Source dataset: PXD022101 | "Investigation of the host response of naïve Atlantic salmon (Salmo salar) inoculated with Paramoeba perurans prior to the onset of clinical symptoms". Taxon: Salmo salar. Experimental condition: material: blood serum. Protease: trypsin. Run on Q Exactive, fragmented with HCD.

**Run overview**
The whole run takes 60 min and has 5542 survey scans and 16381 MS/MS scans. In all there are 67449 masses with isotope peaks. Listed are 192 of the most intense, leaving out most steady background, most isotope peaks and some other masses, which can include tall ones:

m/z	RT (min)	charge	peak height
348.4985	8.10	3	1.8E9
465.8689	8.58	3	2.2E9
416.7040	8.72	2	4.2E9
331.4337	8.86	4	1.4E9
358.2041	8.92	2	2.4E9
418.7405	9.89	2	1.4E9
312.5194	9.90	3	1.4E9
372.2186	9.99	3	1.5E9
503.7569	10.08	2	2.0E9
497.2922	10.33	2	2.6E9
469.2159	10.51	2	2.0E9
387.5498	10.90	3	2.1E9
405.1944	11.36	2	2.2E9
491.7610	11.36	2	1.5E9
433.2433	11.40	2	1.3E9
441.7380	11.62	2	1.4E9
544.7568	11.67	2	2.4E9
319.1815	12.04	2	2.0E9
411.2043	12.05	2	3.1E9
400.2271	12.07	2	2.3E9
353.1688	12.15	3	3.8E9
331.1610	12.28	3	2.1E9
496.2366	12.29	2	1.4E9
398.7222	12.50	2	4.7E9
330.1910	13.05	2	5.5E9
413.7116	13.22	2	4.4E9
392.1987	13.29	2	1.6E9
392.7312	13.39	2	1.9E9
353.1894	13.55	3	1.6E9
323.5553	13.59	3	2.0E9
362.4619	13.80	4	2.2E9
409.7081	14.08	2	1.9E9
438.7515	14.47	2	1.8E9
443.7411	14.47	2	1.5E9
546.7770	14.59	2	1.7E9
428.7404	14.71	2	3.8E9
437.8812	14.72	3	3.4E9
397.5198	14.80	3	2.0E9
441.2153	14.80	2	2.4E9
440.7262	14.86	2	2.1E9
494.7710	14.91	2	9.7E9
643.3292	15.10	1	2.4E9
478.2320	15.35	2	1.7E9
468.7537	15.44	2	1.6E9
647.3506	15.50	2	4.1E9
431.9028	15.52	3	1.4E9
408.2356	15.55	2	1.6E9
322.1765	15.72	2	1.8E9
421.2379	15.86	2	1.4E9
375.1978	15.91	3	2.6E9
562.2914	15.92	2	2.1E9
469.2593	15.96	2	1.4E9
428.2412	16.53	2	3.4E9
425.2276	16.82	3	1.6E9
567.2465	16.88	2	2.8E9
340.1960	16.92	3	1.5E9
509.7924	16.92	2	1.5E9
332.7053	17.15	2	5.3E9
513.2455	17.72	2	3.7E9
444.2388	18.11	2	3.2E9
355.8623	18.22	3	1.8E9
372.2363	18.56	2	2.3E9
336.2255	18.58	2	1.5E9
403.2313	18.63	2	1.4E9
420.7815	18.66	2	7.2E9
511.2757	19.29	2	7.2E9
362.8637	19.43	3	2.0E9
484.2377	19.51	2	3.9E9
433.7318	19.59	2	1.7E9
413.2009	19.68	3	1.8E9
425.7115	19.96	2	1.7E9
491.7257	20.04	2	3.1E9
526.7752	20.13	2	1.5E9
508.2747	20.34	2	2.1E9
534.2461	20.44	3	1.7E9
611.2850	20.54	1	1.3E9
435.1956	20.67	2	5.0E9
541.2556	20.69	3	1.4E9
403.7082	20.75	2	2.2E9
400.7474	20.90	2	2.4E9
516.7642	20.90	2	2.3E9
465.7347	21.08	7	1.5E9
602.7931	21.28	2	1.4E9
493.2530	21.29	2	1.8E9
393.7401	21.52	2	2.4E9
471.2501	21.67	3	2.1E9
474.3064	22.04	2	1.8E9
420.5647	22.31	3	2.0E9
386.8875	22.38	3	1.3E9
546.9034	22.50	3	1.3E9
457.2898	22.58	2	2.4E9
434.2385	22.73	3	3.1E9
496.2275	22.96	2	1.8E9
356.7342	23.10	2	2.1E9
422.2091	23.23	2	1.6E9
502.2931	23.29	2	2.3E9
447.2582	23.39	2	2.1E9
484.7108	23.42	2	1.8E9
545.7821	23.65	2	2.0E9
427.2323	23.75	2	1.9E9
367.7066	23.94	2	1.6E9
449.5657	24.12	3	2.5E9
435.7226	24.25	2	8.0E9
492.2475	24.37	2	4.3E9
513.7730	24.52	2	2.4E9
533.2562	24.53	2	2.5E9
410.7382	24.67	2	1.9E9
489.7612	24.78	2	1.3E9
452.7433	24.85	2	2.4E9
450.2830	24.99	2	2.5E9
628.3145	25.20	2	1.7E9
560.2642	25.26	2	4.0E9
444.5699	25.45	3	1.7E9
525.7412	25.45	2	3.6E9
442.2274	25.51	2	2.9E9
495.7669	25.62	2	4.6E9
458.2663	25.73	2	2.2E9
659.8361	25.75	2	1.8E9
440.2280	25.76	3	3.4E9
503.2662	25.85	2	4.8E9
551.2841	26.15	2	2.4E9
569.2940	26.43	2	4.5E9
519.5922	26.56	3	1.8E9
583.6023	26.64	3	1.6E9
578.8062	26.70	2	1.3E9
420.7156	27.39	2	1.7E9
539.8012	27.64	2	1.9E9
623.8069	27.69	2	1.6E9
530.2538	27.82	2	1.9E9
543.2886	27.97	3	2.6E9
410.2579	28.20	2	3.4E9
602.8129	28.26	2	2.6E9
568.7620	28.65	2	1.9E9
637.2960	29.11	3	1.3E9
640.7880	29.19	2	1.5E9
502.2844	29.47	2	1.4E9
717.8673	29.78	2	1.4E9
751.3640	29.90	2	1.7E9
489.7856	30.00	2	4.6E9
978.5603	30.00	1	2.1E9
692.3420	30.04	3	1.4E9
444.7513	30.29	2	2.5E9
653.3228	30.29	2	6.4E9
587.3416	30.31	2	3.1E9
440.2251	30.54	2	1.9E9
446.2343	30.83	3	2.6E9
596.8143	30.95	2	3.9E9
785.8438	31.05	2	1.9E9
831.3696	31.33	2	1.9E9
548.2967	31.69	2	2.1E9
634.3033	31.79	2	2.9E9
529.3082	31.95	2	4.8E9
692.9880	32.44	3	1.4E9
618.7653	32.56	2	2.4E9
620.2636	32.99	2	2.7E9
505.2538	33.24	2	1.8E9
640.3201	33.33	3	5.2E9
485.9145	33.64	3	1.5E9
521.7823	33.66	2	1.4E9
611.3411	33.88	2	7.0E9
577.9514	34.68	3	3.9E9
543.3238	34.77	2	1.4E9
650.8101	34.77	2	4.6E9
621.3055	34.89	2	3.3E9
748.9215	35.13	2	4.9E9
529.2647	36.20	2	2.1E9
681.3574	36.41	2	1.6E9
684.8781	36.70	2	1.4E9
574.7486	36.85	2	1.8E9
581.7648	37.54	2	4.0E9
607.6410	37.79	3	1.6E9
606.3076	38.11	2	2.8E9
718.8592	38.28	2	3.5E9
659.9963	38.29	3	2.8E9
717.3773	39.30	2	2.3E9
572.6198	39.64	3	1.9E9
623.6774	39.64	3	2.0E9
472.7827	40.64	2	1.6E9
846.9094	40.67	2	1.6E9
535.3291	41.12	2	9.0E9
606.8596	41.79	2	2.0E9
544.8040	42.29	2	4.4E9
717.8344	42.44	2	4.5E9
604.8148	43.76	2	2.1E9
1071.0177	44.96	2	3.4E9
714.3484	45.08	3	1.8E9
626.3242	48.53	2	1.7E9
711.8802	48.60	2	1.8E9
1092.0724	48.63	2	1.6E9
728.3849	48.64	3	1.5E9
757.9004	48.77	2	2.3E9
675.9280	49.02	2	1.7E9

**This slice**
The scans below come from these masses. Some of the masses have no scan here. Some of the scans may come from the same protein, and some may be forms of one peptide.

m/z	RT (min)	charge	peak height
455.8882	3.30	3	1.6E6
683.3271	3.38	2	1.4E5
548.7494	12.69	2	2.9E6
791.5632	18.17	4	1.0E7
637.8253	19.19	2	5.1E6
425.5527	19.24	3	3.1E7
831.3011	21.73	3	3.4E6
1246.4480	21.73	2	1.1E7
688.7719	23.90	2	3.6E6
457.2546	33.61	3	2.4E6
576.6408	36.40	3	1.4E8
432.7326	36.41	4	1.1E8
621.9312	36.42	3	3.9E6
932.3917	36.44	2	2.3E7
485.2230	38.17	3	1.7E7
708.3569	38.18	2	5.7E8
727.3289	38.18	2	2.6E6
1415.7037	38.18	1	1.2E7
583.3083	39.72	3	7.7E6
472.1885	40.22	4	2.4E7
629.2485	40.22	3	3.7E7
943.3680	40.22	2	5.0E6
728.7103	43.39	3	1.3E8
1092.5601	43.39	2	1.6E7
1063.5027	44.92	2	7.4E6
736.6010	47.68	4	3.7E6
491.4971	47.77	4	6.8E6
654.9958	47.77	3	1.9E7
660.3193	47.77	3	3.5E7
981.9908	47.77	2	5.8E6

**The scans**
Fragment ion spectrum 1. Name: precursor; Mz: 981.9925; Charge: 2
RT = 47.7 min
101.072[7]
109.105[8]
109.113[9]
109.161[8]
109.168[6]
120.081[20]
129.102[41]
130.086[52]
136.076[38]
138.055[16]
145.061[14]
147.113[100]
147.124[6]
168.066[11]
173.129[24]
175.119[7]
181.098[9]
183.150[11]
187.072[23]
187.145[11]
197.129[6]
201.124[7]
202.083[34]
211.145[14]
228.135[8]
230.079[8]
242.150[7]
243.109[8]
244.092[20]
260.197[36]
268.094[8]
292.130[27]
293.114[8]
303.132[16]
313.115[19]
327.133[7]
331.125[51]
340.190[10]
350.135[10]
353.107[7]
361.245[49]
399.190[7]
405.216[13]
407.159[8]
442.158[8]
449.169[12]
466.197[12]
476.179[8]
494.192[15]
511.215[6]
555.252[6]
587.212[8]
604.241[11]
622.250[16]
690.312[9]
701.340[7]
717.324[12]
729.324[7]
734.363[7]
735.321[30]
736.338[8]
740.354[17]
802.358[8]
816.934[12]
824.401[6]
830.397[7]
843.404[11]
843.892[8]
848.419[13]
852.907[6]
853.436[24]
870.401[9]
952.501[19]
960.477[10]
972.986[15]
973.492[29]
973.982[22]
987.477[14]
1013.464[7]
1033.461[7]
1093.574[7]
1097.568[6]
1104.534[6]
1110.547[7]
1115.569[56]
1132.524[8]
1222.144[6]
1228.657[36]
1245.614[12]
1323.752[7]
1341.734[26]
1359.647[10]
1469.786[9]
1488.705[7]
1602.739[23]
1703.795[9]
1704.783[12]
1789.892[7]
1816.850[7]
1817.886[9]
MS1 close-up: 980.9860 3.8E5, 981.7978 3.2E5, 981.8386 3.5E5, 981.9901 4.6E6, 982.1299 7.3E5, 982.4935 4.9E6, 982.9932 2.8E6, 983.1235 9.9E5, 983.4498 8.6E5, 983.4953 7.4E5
Call: SGGEYQLIYVLNQDTIK plus a sodium ion in place of a proton (+21.982 Da), site not determined
Match confidence: 90%
Marked peaks: 101.07 is imm Q, 129.10 is y1-H2O, 130.09 is y1-NH3, 136.08 is imm Y, 145.06 is b2, 147.11 is y1, 187.07 is GE internal, 202.08 is b3, 228.14 is LN internal, 242.15 is QL internal, 243.11 is NQ internal, 244.09 is GGE internal, 260.20 is y2, 292.13 is YQ internal, 293.11 is EY internal, 303.13 is a4, 313.12 is b4-H2O, 331.13 is b4, 350.14 is GEY internal, 361.25 is y3, 405.22 is YQL internal, 407.16 is GGEY internal, 476.18 is b5-H2O, 494.19 is b5, 604.24 is b6-H2O, 622.25 is b6, 717.32 is b7-H2O, 735.32 is b7, 740.35 is y6, 816.93 is y13(2+), 830.40 is b8-H2O, 848.42 is b8, 853.44 is y7, 952.50 is y8, 972.99 is parent-H2O(2+), 973.49 is parent-NH3(2+), 1097.57 is y9-H2O, 1110.55 is b10, 1115.57 is y9, 1228.66 is y10, 1341.73 is y11, 1469.79 is y12, 1602.74 is b14, 1703.80 is b15, 1816.85 is b16

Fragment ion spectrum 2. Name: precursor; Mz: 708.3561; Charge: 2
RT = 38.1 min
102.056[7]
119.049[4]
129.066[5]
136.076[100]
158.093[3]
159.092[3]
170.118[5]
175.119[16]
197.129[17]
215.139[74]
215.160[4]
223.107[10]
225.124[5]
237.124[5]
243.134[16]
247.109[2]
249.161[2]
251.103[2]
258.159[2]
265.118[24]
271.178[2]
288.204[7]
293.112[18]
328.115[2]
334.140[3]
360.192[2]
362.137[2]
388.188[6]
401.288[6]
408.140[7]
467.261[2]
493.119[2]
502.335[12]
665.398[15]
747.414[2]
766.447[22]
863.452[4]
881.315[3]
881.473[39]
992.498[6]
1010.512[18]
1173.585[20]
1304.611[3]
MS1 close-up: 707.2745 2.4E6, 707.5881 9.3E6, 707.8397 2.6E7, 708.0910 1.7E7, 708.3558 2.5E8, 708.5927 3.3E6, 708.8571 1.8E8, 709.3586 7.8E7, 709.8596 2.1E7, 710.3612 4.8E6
Call: EIYEDTYTLLR
Match confidence: 99%
Marked peaks: 102.06 is a1, 136.08 is imm Y, 158.09 is y1-NH3, 175.12 is y1, 215.14 is a2, 225.12 is b2-H2O, 237.12 is TY-CO internal, 243.13 is b2, 247.11 is TY-H2O internal, 265.12 is TY internal, 271.18 is y2-NH3, 288.20 is y2, 293.11 is YE internal, 388.19 is b3-H2O, 401.29 is y3, 408.14 is YED internal, 502.34 is y4, 665.40 is y5, 766.45 is y6, 881.47 is y7, 992.50 is y8-H2O, 1010.51 is y8, 1173.59 is y9

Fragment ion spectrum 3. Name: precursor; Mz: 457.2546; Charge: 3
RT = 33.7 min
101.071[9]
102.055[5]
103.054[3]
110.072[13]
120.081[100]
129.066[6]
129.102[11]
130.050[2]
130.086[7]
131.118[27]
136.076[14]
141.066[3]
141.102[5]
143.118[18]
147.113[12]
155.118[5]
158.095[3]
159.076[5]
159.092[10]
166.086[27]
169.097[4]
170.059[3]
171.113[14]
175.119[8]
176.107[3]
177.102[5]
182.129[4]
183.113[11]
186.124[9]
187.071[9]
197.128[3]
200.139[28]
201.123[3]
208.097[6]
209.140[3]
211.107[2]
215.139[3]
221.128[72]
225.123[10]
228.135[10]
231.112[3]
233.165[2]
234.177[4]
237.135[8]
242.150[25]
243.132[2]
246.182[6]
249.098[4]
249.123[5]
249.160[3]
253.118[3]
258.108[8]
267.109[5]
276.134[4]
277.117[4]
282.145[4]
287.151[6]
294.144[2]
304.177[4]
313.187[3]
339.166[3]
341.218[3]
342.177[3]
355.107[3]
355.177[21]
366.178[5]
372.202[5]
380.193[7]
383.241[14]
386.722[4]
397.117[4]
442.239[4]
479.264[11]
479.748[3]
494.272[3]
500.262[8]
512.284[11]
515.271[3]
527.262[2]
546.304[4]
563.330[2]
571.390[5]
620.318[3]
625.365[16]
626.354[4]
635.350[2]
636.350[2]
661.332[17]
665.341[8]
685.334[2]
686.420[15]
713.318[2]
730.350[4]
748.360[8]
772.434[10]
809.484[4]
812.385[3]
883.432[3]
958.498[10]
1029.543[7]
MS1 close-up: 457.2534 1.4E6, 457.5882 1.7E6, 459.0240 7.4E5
Call: LQVAGEFLEHVK
Match confidence: 99%
Marked peaks: 101.07 is imm Q, 102.06 is imm E, 110.07 is imm H, 120.08 is imm F, 129.10 is y1-H2O, 130.09 is y1-NH3, 147.11 is y1, 225.12 is b2-NH3, 228.14 is VAG internal, 242.15 is b2, 246.18 is y2, 258.11 is AGE internal, 313.19 is y5(2+), 341.22 is b3, 366.18 is EHV internal, 380.19 is LEH internal, 383.24 is y3, 386.72 is y6(2+), 442.24 is y7-H2O(2+), 479.26 is LEHV internal, 479.75 is y8(2+), 494.27 is y4-H2O, 512.28 is y4, 515.27 is y9(2+), 527.26 is FLEH internal, 620.32 is y11-NH3(2+), 625.37 is y5, 772.43 is y6, 958.50 is y8, 1029.54 is y9

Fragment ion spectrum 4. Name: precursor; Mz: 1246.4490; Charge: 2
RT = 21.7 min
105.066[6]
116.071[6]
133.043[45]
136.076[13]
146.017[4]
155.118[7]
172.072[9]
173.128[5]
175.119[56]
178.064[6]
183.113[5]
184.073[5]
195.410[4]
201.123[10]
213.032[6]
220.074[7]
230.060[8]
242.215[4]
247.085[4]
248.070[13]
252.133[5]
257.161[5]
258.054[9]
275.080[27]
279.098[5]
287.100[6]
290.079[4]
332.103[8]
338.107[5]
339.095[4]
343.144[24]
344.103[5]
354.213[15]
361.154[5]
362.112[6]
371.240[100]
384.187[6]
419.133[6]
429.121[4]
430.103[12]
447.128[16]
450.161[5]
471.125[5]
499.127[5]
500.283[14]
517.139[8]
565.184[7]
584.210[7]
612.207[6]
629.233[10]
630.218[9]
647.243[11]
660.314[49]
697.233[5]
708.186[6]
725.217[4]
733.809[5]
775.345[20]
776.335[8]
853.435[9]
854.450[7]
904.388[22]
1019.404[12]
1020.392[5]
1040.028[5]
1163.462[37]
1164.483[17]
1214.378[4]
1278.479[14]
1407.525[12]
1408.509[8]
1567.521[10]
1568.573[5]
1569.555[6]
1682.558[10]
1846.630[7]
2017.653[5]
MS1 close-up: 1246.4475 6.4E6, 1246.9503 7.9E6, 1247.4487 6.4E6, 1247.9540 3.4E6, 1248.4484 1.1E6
Call: LSC(+57.02)NGDYDC(+57.02)EDGSDEDC(+57.02)EPVR
Match confidence: 99%
Marked peaks: 133.04 is imm C(cam), 136.08 is imm Y, 172.07 is NG internal, 173.13 is a2, 175.12 is y1, 183.11 is b2-H2O, 201.12 is b2, 220.07 is SC(+57.02)-CO internal, 230.06 is SC(+57.02)-H2O internal, 247.09 is C(+57.02)N-CO internal, 248.07 is SC(+57.02) internal, 257.16 is y2-NH3, 275.08 is C(+57.02)N internal, 279.10 is DY internal, 287.10 is NGD internal, 290.08 is C(+57.02)E internal, 332.10 is C(+57.02)NG internal, 343.14 is b3-H2O, 344.10 is SC(+57.02)N-H2O internal, 354.21 is y3-NH3, 361.15 is b3, 362.11 is SC(+57.02)N internal, 371.24 is y3, 419.13 is SC(+57.02)NG internal, 447.13 is C(+57.02)NGD internal, 450.16 is NGDY internal, 500.28 is y4, 629.23 is b6-H2O, 630.22 is b6-NH3, 647.24 is b6, 660.31 is y5, 775.35 is y6, 904.39 is y7, 1019.40 is y8, 1163.46 is y10, 1278.48 is y11, 1407.53 is y12

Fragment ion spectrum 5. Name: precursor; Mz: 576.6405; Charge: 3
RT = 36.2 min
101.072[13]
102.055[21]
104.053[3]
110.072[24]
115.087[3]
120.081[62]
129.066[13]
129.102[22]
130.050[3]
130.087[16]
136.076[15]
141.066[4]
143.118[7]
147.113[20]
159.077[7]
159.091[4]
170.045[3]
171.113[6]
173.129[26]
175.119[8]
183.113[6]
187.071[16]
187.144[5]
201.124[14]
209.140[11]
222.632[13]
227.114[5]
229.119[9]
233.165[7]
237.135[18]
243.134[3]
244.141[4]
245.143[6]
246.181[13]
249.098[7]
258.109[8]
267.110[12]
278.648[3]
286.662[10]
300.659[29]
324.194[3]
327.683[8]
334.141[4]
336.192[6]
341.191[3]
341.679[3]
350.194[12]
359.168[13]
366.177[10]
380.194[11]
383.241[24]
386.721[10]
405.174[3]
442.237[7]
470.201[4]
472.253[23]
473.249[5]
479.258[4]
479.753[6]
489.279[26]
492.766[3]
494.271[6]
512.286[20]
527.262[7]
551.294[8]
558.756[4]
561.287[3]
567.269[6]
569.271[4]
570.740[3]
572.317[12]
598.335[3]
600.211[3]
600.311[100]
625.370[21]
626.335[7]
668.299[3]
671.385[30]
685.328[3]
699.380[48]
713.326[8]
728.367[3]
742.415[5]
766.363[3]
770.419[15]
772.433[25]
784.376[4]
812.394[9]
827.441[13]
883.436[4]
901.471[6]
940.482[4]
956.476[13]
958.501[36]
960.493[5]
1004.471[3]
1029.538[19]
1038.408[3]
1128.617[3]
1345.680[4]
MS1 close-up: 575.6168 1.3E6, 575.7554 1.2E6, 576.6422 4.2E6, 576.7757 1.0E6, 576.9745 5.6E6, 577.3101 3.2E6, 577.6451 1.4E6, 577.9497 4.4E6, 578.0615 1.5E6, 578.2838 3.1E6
Compared with scan 3, this peptide measures about 358.16 Da heavier. Recurring here: that scan's y3, y4, y5, y6, y6(2+), y8, y8(2+) and y9. Moved by the same mass: that scan's b2 to 600.31 (b5 here), b3 to 699.38 (b6 here).
Call: SRDLQVAGEFLEHVK
Match confidence: 99%
Marked peaks: 101.07 is imm Q, 102.06 is imm E, 110.07 is imm H, 120.08 is imm F, 129.07 is AG internal, 129.10 is y1-H2O, 130.09 is y1-NH3, 143.12 is VA-CO internal, 147.11 is y1, 159.08 is GE-CO internal, 171.11 is VA internal, 187.07 is GE internal, 201.12 is DL-CO internal, 209.14 is HV-CO internal, 227.11 is b2-NH3, 229.12 is DL internal, 237.14 is HV internal, 243.13 is LE internal, 244.14 is b2, 246.18 is y2, 249.10 is EH-H2O internal, 258.11 is AGE internal, 267.11 is EH internal, 300.66 is b5(2+), 334.14 is GEF internal, 341.19 is b6-H2O(2+), 341.68 is b6-NH3(2+), 350.19 is b6(2+), 359.17 is b3, 366.18 is EHV internal, 380.19 is LEH internal, 383.24 is y3, 386.72 is y6(2+), 442.24 is y7-H2O(2+), 472.25 is b4, 479.75 is y8(2+), 494.27 is y4-H2O, 512.29 is y4, 527.26 is FLEH internal, 572.32 is a5, 600.31 is b5, 625.37 is y5, 671.39 is a6, 699.38 is b6, 770.42 is b7, 772.43 is y6, 827.44 is b8, 901.47 is y7, 940.48 is y8-H2O, 956.48 is b9, 958.50 is y8, 1029.54 is y9, 1128.62 is y10, 1345.68 is b12

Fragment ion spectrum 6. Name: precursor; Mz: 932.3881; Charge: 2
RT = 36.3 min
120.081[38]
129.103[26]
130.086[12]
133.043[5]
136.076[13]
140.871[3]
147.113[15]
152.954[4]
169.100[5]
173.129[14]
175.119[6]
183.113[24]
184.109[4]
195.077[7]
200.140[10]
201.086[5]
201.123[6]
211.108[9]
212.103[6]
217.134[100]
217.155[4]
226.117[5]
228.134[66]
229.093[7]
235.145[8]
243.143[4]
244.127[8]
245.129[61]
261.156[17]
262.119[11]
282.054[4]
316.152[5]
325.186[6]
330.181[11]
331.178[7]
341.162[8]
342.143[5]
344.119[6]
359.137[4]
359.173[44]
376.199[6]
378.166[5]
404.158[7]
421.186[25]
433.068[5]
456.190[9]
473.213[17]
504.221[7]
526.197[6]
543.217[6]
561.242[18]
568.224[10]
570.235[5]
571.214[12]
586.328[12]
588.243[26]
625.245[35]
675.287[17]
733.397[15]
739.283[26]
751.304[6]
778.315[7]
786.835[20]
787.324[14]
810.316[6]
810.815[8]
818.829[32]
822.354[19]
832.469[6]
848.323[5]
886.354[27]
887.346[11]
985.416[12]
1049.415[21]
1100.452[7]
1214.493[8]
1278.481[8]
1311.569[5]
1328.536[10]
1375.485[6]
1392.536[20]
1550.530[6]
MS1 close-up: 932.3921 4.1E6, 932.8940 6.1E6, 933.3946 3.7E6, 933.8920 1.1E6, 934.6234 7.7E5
Call: INPFNNDYFNGM(+15.99)C(+57.02)NK
Match confidence: 99%
Marked peaks: 120.08 is imm F, 129.10 is y1-H2O, 130.09 is y1-NH3, 133.04 is imm C(cam), 136.08 is imm Y, 147.11 is y1, 200.14 is a2, 211.11 is b2-NH3, 228.13 is b2, 243.14 is y2-H2O, 244.13 is y2-NH3, 261.16 is y2, 325.19 is b3, 344.12 is NND internal, 359.17 is NPF internal, 404.16 is y3-NH3, 421.19 is y3, 473.21 is NPFN internal, 504.22 is y4-CH4SO, 561.24 is y5-CH4SO, 568.22 is y4, 588.24 is PFNND internal, 625.25 is y5, 675.29 is y6-CH4SO, 739.28 is y6, 751.30 is PFNNDY internal, 786.84 is y13-CH4SO(2+), 810.32 is y13-NH3(2+), 810.82 is y13-NH3(2+) iso1, 818.83 is y13(2+), 822.35 is y7-CH4SO, 886.35 is y7, 985.42 is y8-CH4SO, 1049.42 is y8, 1100.45 is y9-CH4SO, 1214.49 is y10-CH4SO, 1278.48 is y10, 1328.54 is y11-CH4SO, 1392.54 is y11

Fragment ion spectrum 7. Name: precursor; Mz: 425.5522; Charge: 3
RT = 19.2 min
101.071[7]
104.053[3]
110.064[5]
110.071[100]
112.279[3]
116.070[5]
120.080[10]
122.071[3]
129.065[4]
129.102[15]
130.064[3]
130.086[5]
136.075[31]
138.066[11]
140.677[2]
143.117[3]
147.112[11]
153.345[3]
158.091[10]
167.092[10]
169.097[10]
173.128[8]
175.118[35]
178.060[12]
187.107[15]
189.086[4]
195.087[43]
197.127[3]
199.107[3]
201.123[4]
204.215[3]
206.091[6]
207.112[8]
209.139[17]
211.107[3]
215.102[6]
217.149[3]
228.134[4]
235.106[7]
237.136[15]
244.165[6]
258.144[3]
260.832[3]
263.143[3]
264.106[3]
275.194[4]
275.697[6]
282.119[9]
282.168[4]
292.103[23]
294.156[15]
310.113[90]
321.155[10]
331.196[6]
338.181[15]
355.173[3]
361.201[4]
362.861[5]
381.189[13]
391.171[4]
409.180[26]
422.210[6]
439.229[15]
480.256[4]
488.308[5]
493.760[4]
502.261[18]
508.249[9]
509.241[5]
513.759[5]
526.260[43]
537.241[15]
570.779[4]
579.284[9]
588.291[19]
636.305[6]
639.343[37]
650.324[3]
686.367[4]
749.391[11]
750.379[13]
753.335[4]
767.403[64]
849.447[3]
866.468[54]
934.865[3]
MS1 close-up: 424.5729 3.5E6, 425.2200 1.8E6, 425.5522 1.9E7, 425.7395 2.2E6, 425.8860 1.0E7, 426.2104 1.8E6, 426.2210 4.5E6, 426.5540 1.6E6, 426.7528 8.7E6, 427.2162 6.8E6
Call: VN(+0.98)GHVQLSTYR
Match confidence: 99%
Marked peaks: 101.07 is imm Q, 110.07 is imm H, 136.08 is imm Y, 158.09 is y1-NH3, 167.09 is GH-CO internal, 173.13 is LS-CO internal, 175.12 is y1, 187.11 is a2, 189.09 is ST internal, 195.09 is GH internal, 201.12 is LS internal, 209.14 is HV-CO internal, 215.10 is b2, 228.13 is VQ internal, 237.14 is HV internal, 294.16 is GHV internal, 310.11 is N(+0.98)GH internal, 321.16 is y2-NH3, 338.18 is y2, 381.19 is a4, 391.17 is b4-H2O, 409.18 is b4, 422.21 is GHVQ internal, 439.23 is y3, 480.26 is a5, 508.25 is b5, 526.26 is y4, 579.28 is y10-H2O(2+), 588.29 is y10(2+), 636.31 is b6, 639.34 is y5, 749.39 is b7, 750.38 is y6-NH3, 767.40 is y6, 849.45 is y7-NH3, 866.47 is y7

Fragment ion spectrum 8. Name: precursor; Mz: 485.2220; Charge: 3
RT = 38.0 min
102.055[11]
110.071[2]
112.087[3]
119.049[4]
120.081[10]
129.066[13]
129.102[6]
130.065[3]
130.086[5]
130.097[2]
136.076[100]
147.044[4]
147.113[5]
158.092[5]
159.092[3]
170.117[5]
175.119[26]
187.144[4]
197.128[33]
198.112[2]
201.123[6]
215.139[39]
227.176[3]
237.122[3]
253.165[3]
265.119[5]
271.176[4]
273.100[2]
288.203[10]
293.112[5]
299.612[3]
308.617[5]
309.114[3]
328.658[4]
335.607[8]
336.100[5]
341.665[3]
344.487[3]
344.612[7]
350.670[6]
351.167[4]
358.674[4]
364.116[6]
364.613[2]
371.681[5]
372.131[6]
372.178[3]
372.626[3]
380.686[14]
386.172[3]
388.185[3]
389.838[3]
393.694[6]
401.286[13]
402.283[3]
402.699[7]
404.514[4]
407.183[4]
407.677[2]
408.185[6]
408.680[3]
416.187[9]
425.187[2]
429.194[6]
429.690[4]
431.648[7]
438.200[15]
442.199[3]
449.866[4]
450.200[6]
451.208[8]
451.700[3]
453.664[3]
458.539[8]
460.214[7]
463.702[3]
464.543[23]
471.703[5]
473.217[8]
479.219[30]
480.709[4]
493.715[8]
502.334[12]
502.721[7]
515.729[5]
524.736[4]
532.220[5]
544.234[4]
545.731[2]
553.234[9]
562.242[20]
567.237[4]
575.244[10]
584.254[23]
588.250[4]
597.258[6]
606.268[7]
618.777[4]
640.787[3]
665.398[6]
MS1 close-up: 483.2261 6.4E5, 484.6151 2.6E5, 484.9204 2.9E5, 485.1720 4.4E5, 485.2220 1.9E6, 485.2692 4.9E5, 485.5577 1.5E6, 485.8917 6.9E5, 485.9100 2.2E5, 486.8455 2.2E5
Compared with scan 2, this peptide measures about 37.95 Da heavier. The peaks in common include that scan's y1, y2, y3, y4 and y5.
Call: EIYEDTYTLLR with a calcium ion in place of two protons (+37.947 Da) (unlocalised)
Match confidence: 90%
Marked peaks: 102.06 is a1, 112.09 is imm R-NH3, 136.08 is imm Y, 158.09 is y1-NH3, 175.12 is y1, 215.14 is a2, 271.18 is y2-NH3, 288.20 is y2, 388.19 is b3-H2O, 401.29 is y3, 404.51 is y9(3+), 451.21 is y7-H2O(2+), 451.70 is y7-NH3(2+), 460.21 is y7(2+), 479.22 is parent-H2O(3+), 502.33 is y4, 515.73 is y8-H2O(2+), 524.74 is y8(2+), 597.26 is y9-H2O(2+), 606.27 is y9(2+), 665.40 is y5

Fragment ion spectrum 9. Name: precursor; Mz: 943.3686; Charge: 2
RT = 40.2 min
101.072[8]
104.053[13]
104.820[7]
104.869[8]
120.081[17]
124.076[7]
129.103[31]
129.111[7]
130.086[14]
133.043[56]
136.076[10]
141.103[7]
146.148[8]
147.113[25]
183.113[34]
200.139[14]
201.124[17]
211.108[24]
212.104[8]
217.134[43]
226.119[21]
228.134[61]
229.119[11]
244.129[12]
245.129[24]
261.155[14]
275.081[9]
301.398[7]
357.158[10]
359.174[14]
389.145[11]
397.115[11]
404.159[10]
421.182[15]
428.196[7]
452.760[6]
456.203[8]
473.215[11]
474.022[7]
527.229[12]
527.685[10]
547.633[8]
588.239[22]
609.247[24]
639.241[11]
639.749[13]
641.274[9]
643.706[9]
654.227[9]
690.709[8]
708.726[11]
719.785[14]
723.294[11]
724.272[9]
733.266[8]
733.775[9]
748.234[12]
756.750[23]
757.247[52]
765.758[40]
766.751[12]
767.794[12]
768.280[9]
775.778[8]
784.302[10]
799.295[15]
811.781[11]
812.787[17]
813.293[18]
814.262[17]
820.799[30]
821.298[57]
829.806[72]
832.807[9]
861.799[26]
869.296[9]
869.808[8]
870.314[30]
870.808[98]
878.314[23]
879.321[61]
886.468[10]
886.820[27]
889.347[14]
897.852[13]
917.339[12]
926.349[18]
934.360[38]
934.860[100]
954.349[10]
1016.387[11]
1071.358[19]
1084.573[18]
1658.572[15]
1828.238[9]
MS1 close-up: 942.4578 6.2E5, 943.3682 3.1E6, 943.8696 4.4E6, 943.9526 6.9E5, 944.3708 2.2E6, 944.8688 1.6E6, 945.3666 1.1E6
Against scan 6, the neutral mass is about 21.96 Da heavier. Shared peaks include scan 6's b2, y1, y2 and y3. Moved by the same mass, divided by the ion's charge: that scan's y13(2+) to 829.81.
Call: INPFNNDYFNGMC(+57.02)NK, carrying a calcium ion in place of two protons (+37.947 Da) at an undetermined site
Match confidence: 90%
Marked peaks: 104.05 is imm M, 120.08 is imm F, 129.10 is y1-H2O, 130.09 is y1-NH3, 133.04 is imm C(cam), 136.08 is imm Y, 147.11 is y1, 200.14 is a2, 211.11 is b2-NH3, 228.13 is b2, 244.13 is y2-NH3, 261.16 is y2, 359.17 is NPF internal, 404.16 is y3-NH3, 421.18 is y3, 473.22 is NPFN internal, 609.25 is y5, 723.29 is y6, 820.80 is y13-H2O(2+), 821.30 is y13-NH3(2+), 829.81 is y13(2+), 878.31 is y14-NH3(2+), 886.82 is y14(2+), 934.36 is parent-H2O(2+), 934.86 is parent-NH3(2+), 1016.39 is b8, 1658.57 is y13

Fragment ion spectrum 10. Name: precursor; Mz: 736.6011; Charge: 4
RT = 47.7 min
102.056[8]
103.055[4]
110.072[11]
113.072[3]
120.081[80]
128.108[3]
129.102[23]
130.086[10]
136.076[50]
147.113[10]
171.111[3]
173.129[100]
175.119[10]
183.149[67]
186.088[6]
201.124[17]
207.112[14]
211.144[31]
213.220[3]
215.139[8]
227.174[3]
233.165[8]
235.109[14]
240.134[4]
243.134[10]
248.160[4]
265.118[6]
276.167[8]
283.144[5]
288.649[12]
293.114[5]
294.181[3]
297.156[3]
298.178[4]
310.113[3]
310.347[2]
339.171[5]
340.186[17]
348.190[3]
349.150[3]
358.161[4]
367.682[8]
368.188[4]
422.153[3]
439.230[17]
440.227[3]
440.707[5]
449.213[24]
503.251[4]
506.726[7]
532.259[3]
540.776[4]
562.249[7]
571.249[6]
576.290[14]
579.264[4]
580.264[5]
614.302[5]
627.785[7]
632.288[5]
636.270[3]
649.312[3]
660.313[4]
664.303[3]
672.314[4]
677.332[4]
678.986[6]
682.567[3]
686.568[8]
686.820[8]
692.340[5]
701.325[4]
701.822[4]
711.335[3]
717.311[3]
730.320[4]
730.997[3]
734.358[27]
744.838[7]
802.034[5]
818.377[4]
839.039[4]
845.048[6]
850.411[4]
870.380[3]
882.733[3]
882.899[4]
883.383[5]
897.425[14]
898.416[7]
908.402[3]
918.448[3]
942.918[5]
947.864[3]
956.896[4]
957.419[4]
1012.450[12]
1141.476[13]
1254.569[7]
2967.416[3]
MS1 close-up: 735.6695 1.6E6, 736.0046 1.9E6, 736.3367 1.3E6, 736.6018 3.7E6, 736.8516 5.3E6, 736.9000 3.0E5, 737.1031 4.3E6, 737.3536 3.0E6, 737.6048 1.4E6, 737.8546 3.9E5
Call: SLPLEYEKGQYFSFLEDYGTHYTR
Match confidence: 99%
Marked peaks: 102.06 is imm E, 110.07 is imm H, 120.08 is imm F, 136.08 is imm Y, 173.13 is a2, 175.12 is y1, 183.15 is LP-CO internal, 186.09 is GQ internal, 201.12 is b2, 207.11 is FS-CO internal, 211.14 is LP internal, 215.14 is LE-CO internal, 235.11 is FS internal, 243.13 is LE internal, 265.12 is YT internal, 276.17 is y2, 288.65 is y4(2+), 293.11 is EY internal, 298.18 is b3, 339.17 is y5(2+), 340.19 is PLE internal, 348.19 is SFL internal, 349.15 is GQY internal, 358.16 is LED internal, 367.68 is y6(2+), 422.15 is EYE internal, 439.23 is y3, 440.71 is y7-NH3(2+), 449.21 is y7(2+), 503.25 is PLEY internal, 506.73 is y8(2+), 562.25 is y9-H2O(2+), 571.25 is y9(2+), 576.29 is y4, 627.79 is y10(2+), 632.29 is PLEYE internal, 660.31 is y5-NH3, 677.33 is y5, 686.57 is y22(4+), 686.82 is y22(4+) iso1, 701.33 is y11(2+), 701.82 is y11(2+) iso1, 734.36 is y6, 744.84 is y12(2+), 802.03 is y19(3+), 818.38 is y13(2+), 845.05 is y20(3+), 882.73 is y21(3+), 897.43 is y7, 1012.45 is y8, 1141.48 is y9, 1254.57 is y10

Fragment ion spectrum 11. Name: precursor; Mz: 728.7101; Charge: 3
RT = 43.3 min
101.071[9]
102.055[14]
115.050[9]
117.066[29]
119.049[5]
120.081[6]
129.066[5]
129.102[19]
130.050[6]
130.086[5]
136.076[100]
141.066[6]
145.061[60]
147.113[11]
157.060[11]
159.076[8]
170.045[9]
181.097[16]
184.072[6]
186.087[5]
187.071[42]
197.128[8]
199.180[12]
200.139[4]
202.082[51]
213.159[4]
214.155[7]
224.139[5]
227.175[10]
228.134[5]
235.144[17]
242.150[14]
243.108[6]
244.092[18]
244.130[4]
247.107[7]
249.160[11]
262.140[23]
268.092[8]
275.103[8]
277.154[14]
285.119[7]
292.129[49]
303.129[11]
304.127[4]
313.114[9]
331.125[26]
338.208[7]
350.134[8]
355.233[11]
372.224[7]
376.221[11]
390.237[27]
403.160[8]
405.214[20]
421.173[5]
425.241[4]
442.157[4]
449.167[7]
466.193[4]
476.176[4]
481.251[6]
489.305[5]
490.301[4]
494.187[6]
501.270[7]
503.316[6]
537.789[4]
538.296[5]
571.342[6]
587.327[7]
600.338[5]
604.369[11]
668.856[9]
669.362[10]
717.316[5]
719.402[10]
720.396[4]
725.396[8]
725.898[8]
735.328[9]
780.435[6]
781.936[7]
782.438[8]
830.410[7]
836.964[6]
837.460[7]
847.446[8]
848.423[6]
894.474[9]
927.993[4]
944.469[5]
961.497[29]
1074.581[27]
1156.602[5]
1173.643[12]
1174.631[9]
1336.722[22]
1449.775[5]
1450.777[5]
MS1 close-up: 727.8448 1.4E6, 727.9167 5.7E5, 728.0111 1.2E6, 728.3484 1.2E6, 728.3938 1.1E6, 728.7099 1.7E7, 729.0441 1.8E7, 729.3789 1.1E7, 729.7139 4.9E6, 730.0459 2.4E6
Relative to scan 1, this peptide measures about 221.14 Da heavier. The peaks in common include that scan's b2, b3, b4, b5, b7, b8 and y1. Shifted by that mass: scan 1's y6 to 961.50 (y8 here), y7 to 1074.58 (y9 here), y8 to 1173.64 (y10 here), y9 to 1336.72 (y11 here), y10 to 1449.78 (y12 here).
Call: SGGEYQLIYVLNQDTIKDK
Match confidence: 99%
Marked peaks: 101.07 is imm Q, 102.06 is imm E, 115.05 is GG internal, 117.07 is a2, 129.10 is y1-H2O, 130.09 is y1-NH3, 136.08 is imm Y, 145.06 is b2, 147.11 is y1, 159.08 is GE-CO internal, 184.07 is b3-H2O, 187.07 is GE internal, 199.18 is LI-CO internal, 200.14 is LN-CO internal, 202.08 is b3, 213.16 is VL internal, 214.16 is QL-CO internal, 227.18 is LI internal, 228.13 is LN internal, 242.15 is QL internal, 243.11 is NQ internal, 244.09 is QD internal, 244.13 is y2-H2O, 249.16 is IY-CO internal, 262.14 is y2, 277.15 is IY internal, 292.13 is YQ internal, 303.13 is a4, 313.11 is b4-H2O, 331.13 is b4, 350.13 is GEY internal, 355.23 is QLI internal, 372.22 is y3-H2O, 376.22 is IYV internal, 390.24 is y3, 403.16 is EYQ-H2O internal, 405.21 is YQL internal, 421.17 is EYQ internal, 466.19 is a5, 476.18 is b5-H2O, 481.25 is y8(2+), 489.31 is LIYV internal, 494.19 is b5, 503.32 is y4, 537.79 is y9(2+), 587.33 is y10(2+), 604.37 is y5, 668.86 is y11(2+), 669.36 is y11(2+) iso1, 717.32 is b7-H2O, 719.40 is y6, 725.40 is y12(2+), 725.90 is y12(2+) iso1, 735.33 is b7, 781.94 is y13(2+), 782.44 is y13(2+) iso1, 830.41 is b8-H2O, 836.96 is y14-H2O(2+), 837.46 is y14-NH3(2+), 847.45 is y7, 848.42 is b8, 944.47 is y8-NH3, 961.50 is y8, 1074.58 is y9, 1156.60 is y10-NH3, 1173.64 is y10, 1336.72 is y11, 1449.78 is y12, 1450.78 is y12 iso1

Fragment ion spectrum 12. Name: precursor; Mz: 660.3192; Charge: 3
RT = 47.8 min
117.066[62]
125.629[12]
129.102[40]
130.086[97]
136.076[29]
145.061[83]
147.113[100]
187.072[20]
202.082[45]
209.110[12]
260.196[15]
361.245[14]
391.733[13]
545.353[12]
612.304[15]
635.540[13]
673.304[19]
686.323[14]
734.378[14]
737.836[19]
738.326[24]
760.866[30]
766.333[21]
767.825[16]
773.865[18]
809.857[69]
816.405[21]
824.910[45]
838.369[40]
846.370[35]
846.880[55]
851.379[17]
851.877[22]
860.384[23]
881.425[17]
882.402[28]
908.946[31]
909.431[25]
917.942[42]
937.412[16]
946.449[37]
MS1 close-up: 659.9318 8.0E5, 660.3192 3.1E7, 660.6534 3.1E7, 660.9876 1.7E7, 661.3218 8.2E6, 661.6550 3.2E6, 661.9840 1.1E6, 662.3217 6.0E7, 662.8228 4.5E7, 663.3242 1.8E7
Call: SGGEYQLIYVLNQDTIK and a calcium ion in place of two protons (+37.947 Da), position not fixed by the fragments
Match confidence: 40%
Not ruled out: anything else, probability 60%
Marked peaks: 117.07 is a2, 129.10 is y1-H2O, 130.09 is y1-NH3, 136.08 is imm Y, 145.06 is b2, 147.11 is y1, 187.07 is GE internal, 202.08 is b3, 260.20 is y2, 361.25 is y3, 612.30 is y15(3+), 734.38 is y12-H2O(2+), 816.41 is y13-NH3(2+), 824.91 is y13(2+), 851.38 is y7-H2O, 908.95 is y15-H2O(2+), 909.43 is y15-NH3(2+), 917.94 is y15(2+), 946.45 is y16(2+)

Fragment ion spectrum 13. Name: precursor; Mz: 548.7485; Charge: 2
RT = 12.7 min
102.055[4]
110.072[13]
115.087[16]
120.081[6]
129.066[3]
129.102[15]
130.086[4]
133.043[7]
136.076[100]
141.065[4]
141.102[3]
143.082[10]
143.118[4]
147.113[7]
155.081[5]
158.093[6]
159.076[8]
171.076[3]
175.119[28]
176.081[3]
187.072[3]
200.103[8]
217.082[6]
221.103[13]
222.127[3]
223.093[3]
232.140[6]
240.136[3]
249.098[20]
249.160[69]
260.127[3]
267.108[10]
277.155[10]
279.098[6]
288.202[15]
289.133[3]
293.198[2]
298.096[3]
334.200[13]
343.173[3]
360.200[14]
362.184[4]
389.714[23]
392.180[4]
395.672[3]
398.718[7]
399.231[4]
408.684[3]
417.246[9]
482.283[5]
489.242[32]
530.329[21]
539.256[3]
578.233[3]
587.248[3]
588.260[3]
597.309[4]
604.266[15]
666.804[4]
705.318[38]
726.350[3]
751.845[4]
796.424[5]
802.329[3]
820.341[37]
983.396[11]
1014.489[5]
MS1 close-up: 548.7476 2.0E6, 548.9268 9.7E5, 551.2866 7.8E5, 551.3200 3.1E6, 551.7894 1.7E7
Call: LYDTN(+0.98)EQGR
Match confidence: 99%
Marked peaks: 102.06 is imm E, 136.08 is imm Y, 158.09 is y1-NH3, 175.12 is y1, 217.08 is DT internal, 232.14 is y2, 249.16 is a2, 277.16 is b2, 279.10 is YD internal, 343.17 is y3-NH3, 360.20 is y3, 392.18 is b3, 489.24 is y4, 587.25 is y5-NH3, 604.27 is y5, 705.32 is y6, 802.33 is y7-H2O, 820.34 is y7, 983.40 is y8

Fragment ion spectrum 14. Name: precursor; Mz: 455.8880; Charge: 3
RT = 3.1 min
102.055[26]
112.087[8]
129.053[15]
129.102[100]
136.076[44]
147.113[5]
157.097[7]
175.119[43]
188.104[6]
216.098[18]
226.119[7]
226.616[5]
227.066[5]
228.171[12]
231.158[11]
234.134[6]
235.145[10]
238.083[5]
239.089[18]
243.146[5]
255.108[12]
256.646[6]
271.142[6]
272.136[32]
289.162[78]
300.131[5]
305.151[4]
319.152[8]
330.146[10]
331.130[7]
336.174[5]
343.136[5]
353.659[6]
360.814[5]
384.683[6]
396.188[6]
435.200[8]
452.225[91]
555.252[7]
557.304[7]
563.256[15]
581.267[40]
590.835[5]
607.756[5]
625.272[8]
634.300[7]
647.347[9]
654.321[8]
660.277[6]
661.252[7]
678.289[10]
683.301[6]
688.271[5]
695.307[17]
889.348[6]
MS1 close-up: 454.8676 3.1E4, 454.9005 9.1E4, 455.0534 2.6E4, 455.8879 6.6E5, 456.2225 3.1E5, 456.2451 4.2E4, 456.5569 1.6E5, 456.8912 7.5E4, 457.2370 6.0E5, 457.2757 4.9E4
Call: VKNTNNNEYNR
Match confidence: 98%
Marked peaks: 102.06 is imm E, 112.09 is imm R-NH3, 136.08 is imm Y, 175.12 is y1, 188.10 is NT-CO internal, 216.10 is NT internal, 226.62 is y3(2+), 228.17 is b2, 243.15 is KN internal, 272.14 is y2-NH3, 289.16 is y2, 336.17 is b6(2+), 343.14 is NNN internal, 384.68 is b7-NH3(2+), 435.20 is y3-NH3, 452.23 is y3, 557.30 is b5, 563.26 is y4-H2O, 581.27 is y4, 654.32 is b6-NH3, 678.29 is y5-NH3, 695.31 is y5

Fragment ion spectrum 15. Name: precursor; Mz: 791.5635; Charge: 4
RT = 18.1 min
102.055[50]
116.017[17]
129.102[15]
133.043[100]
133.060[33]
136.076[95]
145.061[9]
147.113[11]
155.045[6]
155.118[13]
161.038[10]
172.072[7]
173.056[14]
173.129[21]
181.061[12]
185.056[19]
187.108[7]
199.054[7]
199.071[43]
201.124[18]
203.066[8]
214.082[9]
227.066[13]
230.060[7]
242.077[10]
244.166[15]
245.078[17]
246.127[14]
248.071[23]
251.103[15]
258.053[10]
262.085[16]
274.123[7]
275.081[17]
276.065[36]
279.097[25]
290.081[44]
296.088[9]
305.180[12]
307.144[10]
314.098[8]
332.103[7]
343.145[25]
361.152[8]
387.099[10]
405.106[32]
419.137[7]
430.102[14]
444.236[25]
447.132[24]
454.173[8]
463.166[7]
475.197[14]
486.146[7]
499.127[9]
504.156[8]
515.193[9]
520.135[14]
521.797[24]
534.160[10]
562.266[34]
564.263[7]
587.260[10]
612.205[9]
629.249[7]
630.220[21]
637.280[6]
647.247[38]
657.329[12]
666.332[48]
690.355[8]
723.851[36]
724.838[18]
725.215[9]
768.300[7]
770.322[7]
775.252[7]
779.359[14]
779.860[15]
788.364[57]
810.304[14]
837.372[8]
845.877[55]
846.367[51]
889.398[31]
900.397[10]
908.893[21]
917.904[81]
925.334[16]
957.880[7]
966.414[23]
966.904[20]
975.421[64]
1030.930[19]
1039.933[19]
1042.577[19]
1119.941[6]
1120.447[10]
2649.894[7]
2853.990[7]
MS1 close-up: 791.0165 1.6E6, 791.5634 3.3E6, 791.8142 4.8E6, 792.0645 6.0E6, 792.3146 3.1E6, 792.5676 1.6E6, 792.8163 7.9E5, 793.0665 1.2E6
Compared with scan 4, this peptide measures about 671.34 Da heavier. The peaks in common include that scan's b2, b3 and b6. Moved by the same mass: that scan's y3 to 1042.58 (y9 here).
Call: LSC(+57.02)NGDYDC(+57.02)EDGSDEDC(+57.02)EPVRKPC(+57.02)GTK
Match confidence: 99%
Marked peaks: 102.06 is imm E, 129.10 is y1-H2O, 133.04 is imm C(cam), 136.08 is imm Y, 145.06 is GS internal, 147.11 is y1, 172.07 is NG internal, 173.06 is GD internal, 173.13 is a2, 185.06 is SD-H2O internal, 201.12 is b2, 203.07 is SD internal, 227.07 is ED-H2O internal, 230.06 is SC(+57.02)-H2O internal, 245.08 is ED internal, 248.07 is SC(+57.02) internal, 251.10 is DY-CO internal, 262.09 is C(+57.02)E-CO internal, 275.08 is C(+57.02)N internal, 276.07 is DC(+57.02) internal, 279.10 is DY internal, 290.08 is C(+57.02)E internal, 305.18 is y3, 332.10 is C(+57.02)NG internal, 343.15 is b3-H2O, 361.15 is b3, 387.10 is DC(+57.02)E-H2O internal, 405.11 is DC(+57.02)E internal, 419.14 is SC(+57.02)NG internal, 447.13 is SDED internal, 475.20 is b4, 515.19 is b5-NH3, 520.14 is DC(+57.02)ED internal, 521.80 is y9(2+), 562.27 is y5, 564.26 is y14(3+), 630.22 is b6-NH3, 647.25 is b6, 657.33 is y11-H2O(2+), 666.33 is y11(2+), 690.36 is y6, 723.85 is y12(2+), 779.36 is y13-H2O(2+), 779.86 is y13-NH3(2+), 788.36 is y13(2+), 810.30 is b7, 837.37 is y14-NH3(2+), 845.88 is y14(2+), 889.40 is y15(2+), 908.89 is y16-H2O(2+), 917.90 is y16(2+), 925.33 is b8, 966.41 is y17-H2O(2+), 966.90 is y17-NH3(2+), 975.42 is y17(2+), 1030.93 is y18-H2O(2+), 1039.93 is y18(2+), 1042.58 is y9, 1119.94 is y19(2+), 1120.45 is y19(2+) iso1

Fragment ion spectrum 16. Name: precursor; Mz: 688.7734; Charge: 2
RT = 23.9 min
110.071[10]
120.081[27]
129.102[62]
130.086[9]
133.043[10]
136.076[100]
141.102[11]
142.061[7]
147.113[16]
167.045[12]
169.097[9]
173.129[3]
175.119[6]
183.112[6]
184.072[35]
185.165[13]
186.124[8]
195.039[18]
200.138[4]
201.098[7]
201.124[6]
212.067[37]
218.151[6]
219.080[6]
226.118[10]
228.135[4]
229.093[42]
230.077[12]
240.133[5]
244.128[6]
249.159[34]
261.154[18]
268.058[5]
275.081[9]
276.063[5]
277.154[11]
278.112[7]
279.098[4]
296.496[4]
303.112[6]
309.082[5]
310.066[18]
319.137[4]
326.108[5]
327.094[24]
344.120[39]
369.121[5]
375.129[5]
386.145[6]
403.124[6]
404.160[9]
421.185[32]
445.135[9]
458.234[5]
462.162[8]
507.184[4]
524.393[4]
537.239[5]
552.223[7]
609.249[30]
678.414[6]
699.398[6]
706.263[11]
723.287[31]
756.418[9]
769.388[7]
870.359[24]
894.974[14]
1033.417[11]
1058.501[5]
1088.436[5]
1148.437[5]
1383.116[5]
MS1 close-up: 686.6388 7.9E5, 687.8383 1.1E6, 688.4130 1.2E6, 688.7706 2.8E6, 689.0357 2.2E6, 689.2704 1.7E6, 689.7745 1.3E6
Against scan 6, this peptide measures about 487.23 Da lighter. Shared peaks include scan 6's y1, y2 and y3.
Call: NNDYFNGMC(+57.02)NK
Match confidence: 99%
Marked peaks: 120.08 is imm F, 129.10 is y1-H2O, 130.09 is y1-NH3, 133.04 is imm C(cam), 136.08 is imm Y, 147.11 is y1, 201.10 is a2, 212.07 is b2-NH3, 229.09 is b2, 230.08 is ND internal, 244.13 is y2-NH3, 261.15 is y2, 275.08 is C(+57.02)N internal, 279.10 is DY internal, 303.11 is NGM internal, 319.14 is FNG internal, 326.11 is b3-H2O, 327.09 is b3-NH3, 344.12 is b3, 404.16 is y3-NH3, 421.19 is y3, 507.18 is b4, 552.22 is y4, 609.25 is y5, 706.26 is y6-NH3, 723.29 is y6, 870.36 is y7, 1033.42 is y8, 1148.44 is y9

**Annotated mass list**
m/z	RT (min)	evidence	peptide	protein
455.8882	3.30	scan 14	VKNTNNNEYNR	Complement component C9 (A0A1S3LT49)
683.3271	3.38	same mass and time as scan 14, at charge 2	VKNTNNNEYNR	Complement component C9 (A0A1S3LT49)
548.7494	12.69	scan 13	LYDTN(+0.98)EQGR	Complement component C9 (A0A1S3LT49)
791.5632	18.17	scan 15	LSC(+57.02)NGDYDC(+57.02)EDGSDEDC(+57.02)EPVRKPC(+57.02)GTK	Complement component C9 (A0A1S3LT49)
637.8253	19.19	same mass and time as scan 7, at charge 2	VN(+0.98)GHVQLSTYR	Complement component C9 (A0A1S3LT49)
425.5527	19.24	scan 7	VN(+0.98)GHVQLSTYR	Complement component C9 (A0A1S3LT49)
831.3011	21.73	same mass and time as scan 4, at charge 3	LSC(+57.02)NGDYDC(+57.02)EDGSDEDC(+57.02)EPVR	Complement component C9 (A0A1S3LT49)
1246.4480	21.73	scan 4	LSC(+57.02)NGDYDC(+57.02)EDGSDEDC(+57.02)EPVR	Complement component C9 (A0A1S3LT49)
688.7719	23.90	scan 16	NNDYFNGMC(+57.02)NK	Complement component C9 (A0A1S3LT49)
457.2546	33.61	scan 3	LQVAGEFLEHVK	Complement component C9 (A0A1S3LT49)
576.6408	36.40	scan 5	SRDLQVAGEFLEHVK	Complement component C9 (A0A1S3LT49)
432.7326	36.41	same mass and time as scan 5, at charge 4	SRDLQVAGEFLEHVK	Complement component C9 (A0A1S3LT49)
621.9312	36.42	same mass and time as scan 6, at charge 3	INPFNNDYFNGM(+15.99)C(+57.02)NK	Complement component C9 (A0A1S3LT49)
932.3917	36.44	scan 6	INPFNNDYFNGM(+15.99)C(+57.02)NK	Complement component C9 (A0A1S3LT49)
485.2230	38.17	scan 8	EIYEDTYTLLR and a calcium ion in place of two protons (+37.947 Da), position not fixed by the fragments	Complement component C9 (A0A1S3LT49)
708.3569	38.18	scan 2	EIYEDTYTLLR	Complement component C9 (A0A1S3LT49)
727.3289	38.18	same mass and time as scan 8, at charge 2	EIYEDTYTLLR + a calcium ion in place of two protons (+37.947 Da) (site open)	Complement component C9 (A0A1S3LT49)
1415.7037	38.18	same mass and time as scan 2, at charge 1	EIYEDTYTLLR	Complement component C9 (A0A1S3LT49)
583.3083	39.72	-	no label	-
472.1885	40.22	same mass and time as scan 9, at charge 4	INPFNNDYFNGMC(+57.02)NK plus a calcium ion in place of two protons (+37.947 Da), site not determined	Complement component C9 (A0A1S3LT49)
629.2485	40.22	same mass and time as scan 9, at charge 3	INPFNNDYFNGMC(+57.02)NK plus a calcium ion in place of two protons (+37.947 Da), site not determined	Complement component C9 (A0A1S3LT49)
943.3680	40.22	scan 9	INPFNNDYFNGMC(+57.02)NK with a calcium ion in place of two protons (+37.947 Da); the site is not settled	Complement component C9 (A0A1S3LT49)
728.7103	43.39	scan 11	SGGEYQLIYVLNQDTIKDK	Complement component C9 (A0A1S3LT49)
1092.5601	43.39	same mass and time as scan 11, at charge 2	SGGEYQLIYVLNQDTIKDK	Complement component C9 (A0A1S3LT49)
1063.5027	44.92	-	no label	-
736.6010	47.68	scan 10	SLPLEYEKGQYFSFLEDYGTHYTR	Complement component C9 (A0A1S3LT49)
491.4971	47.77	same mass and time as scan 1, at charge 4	SGGEYQLIYVLNQDTIK plus a sodium ion in place of a proton (+21.982 Da), site not determined	Complement component C9 (A0A1S3LT49)
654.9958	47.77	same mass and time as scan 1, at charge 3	SGGEYQLIYVLNQDTIK with a sodium ion in place of a proton (+21.982 Da) (unlocalised)	Complement component C9 (A0A1S3LT49)
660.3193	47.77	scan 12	SGGEYQLIYVLNQDTIK and a calcium ion in place of two protons (+37.947 Da), position not fixed by the fragments (only a guess)	Complement component C9 (A0A1S3LT49), if the peptide is right
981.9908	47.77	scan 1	SGGEYQLIYVLNQDTIK with a sodium ion in place of a proton (+21.982 Da) (unlocalised)	Complement component C9 (A0A1S3LT49)

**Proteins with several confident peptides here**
- Scans 1, 2, 3, 4, 5, 6, 7, 8, 9, 10, 11, 13, 14, 15 and 16: 13 peptides of Complement component C9 (c9, A0A1S3LT49). These scans cover residues 124-159, 174-199, 220-230, 295-305, 308-346 and 350-368 of its 602 residues. Scan 12 may belong here too.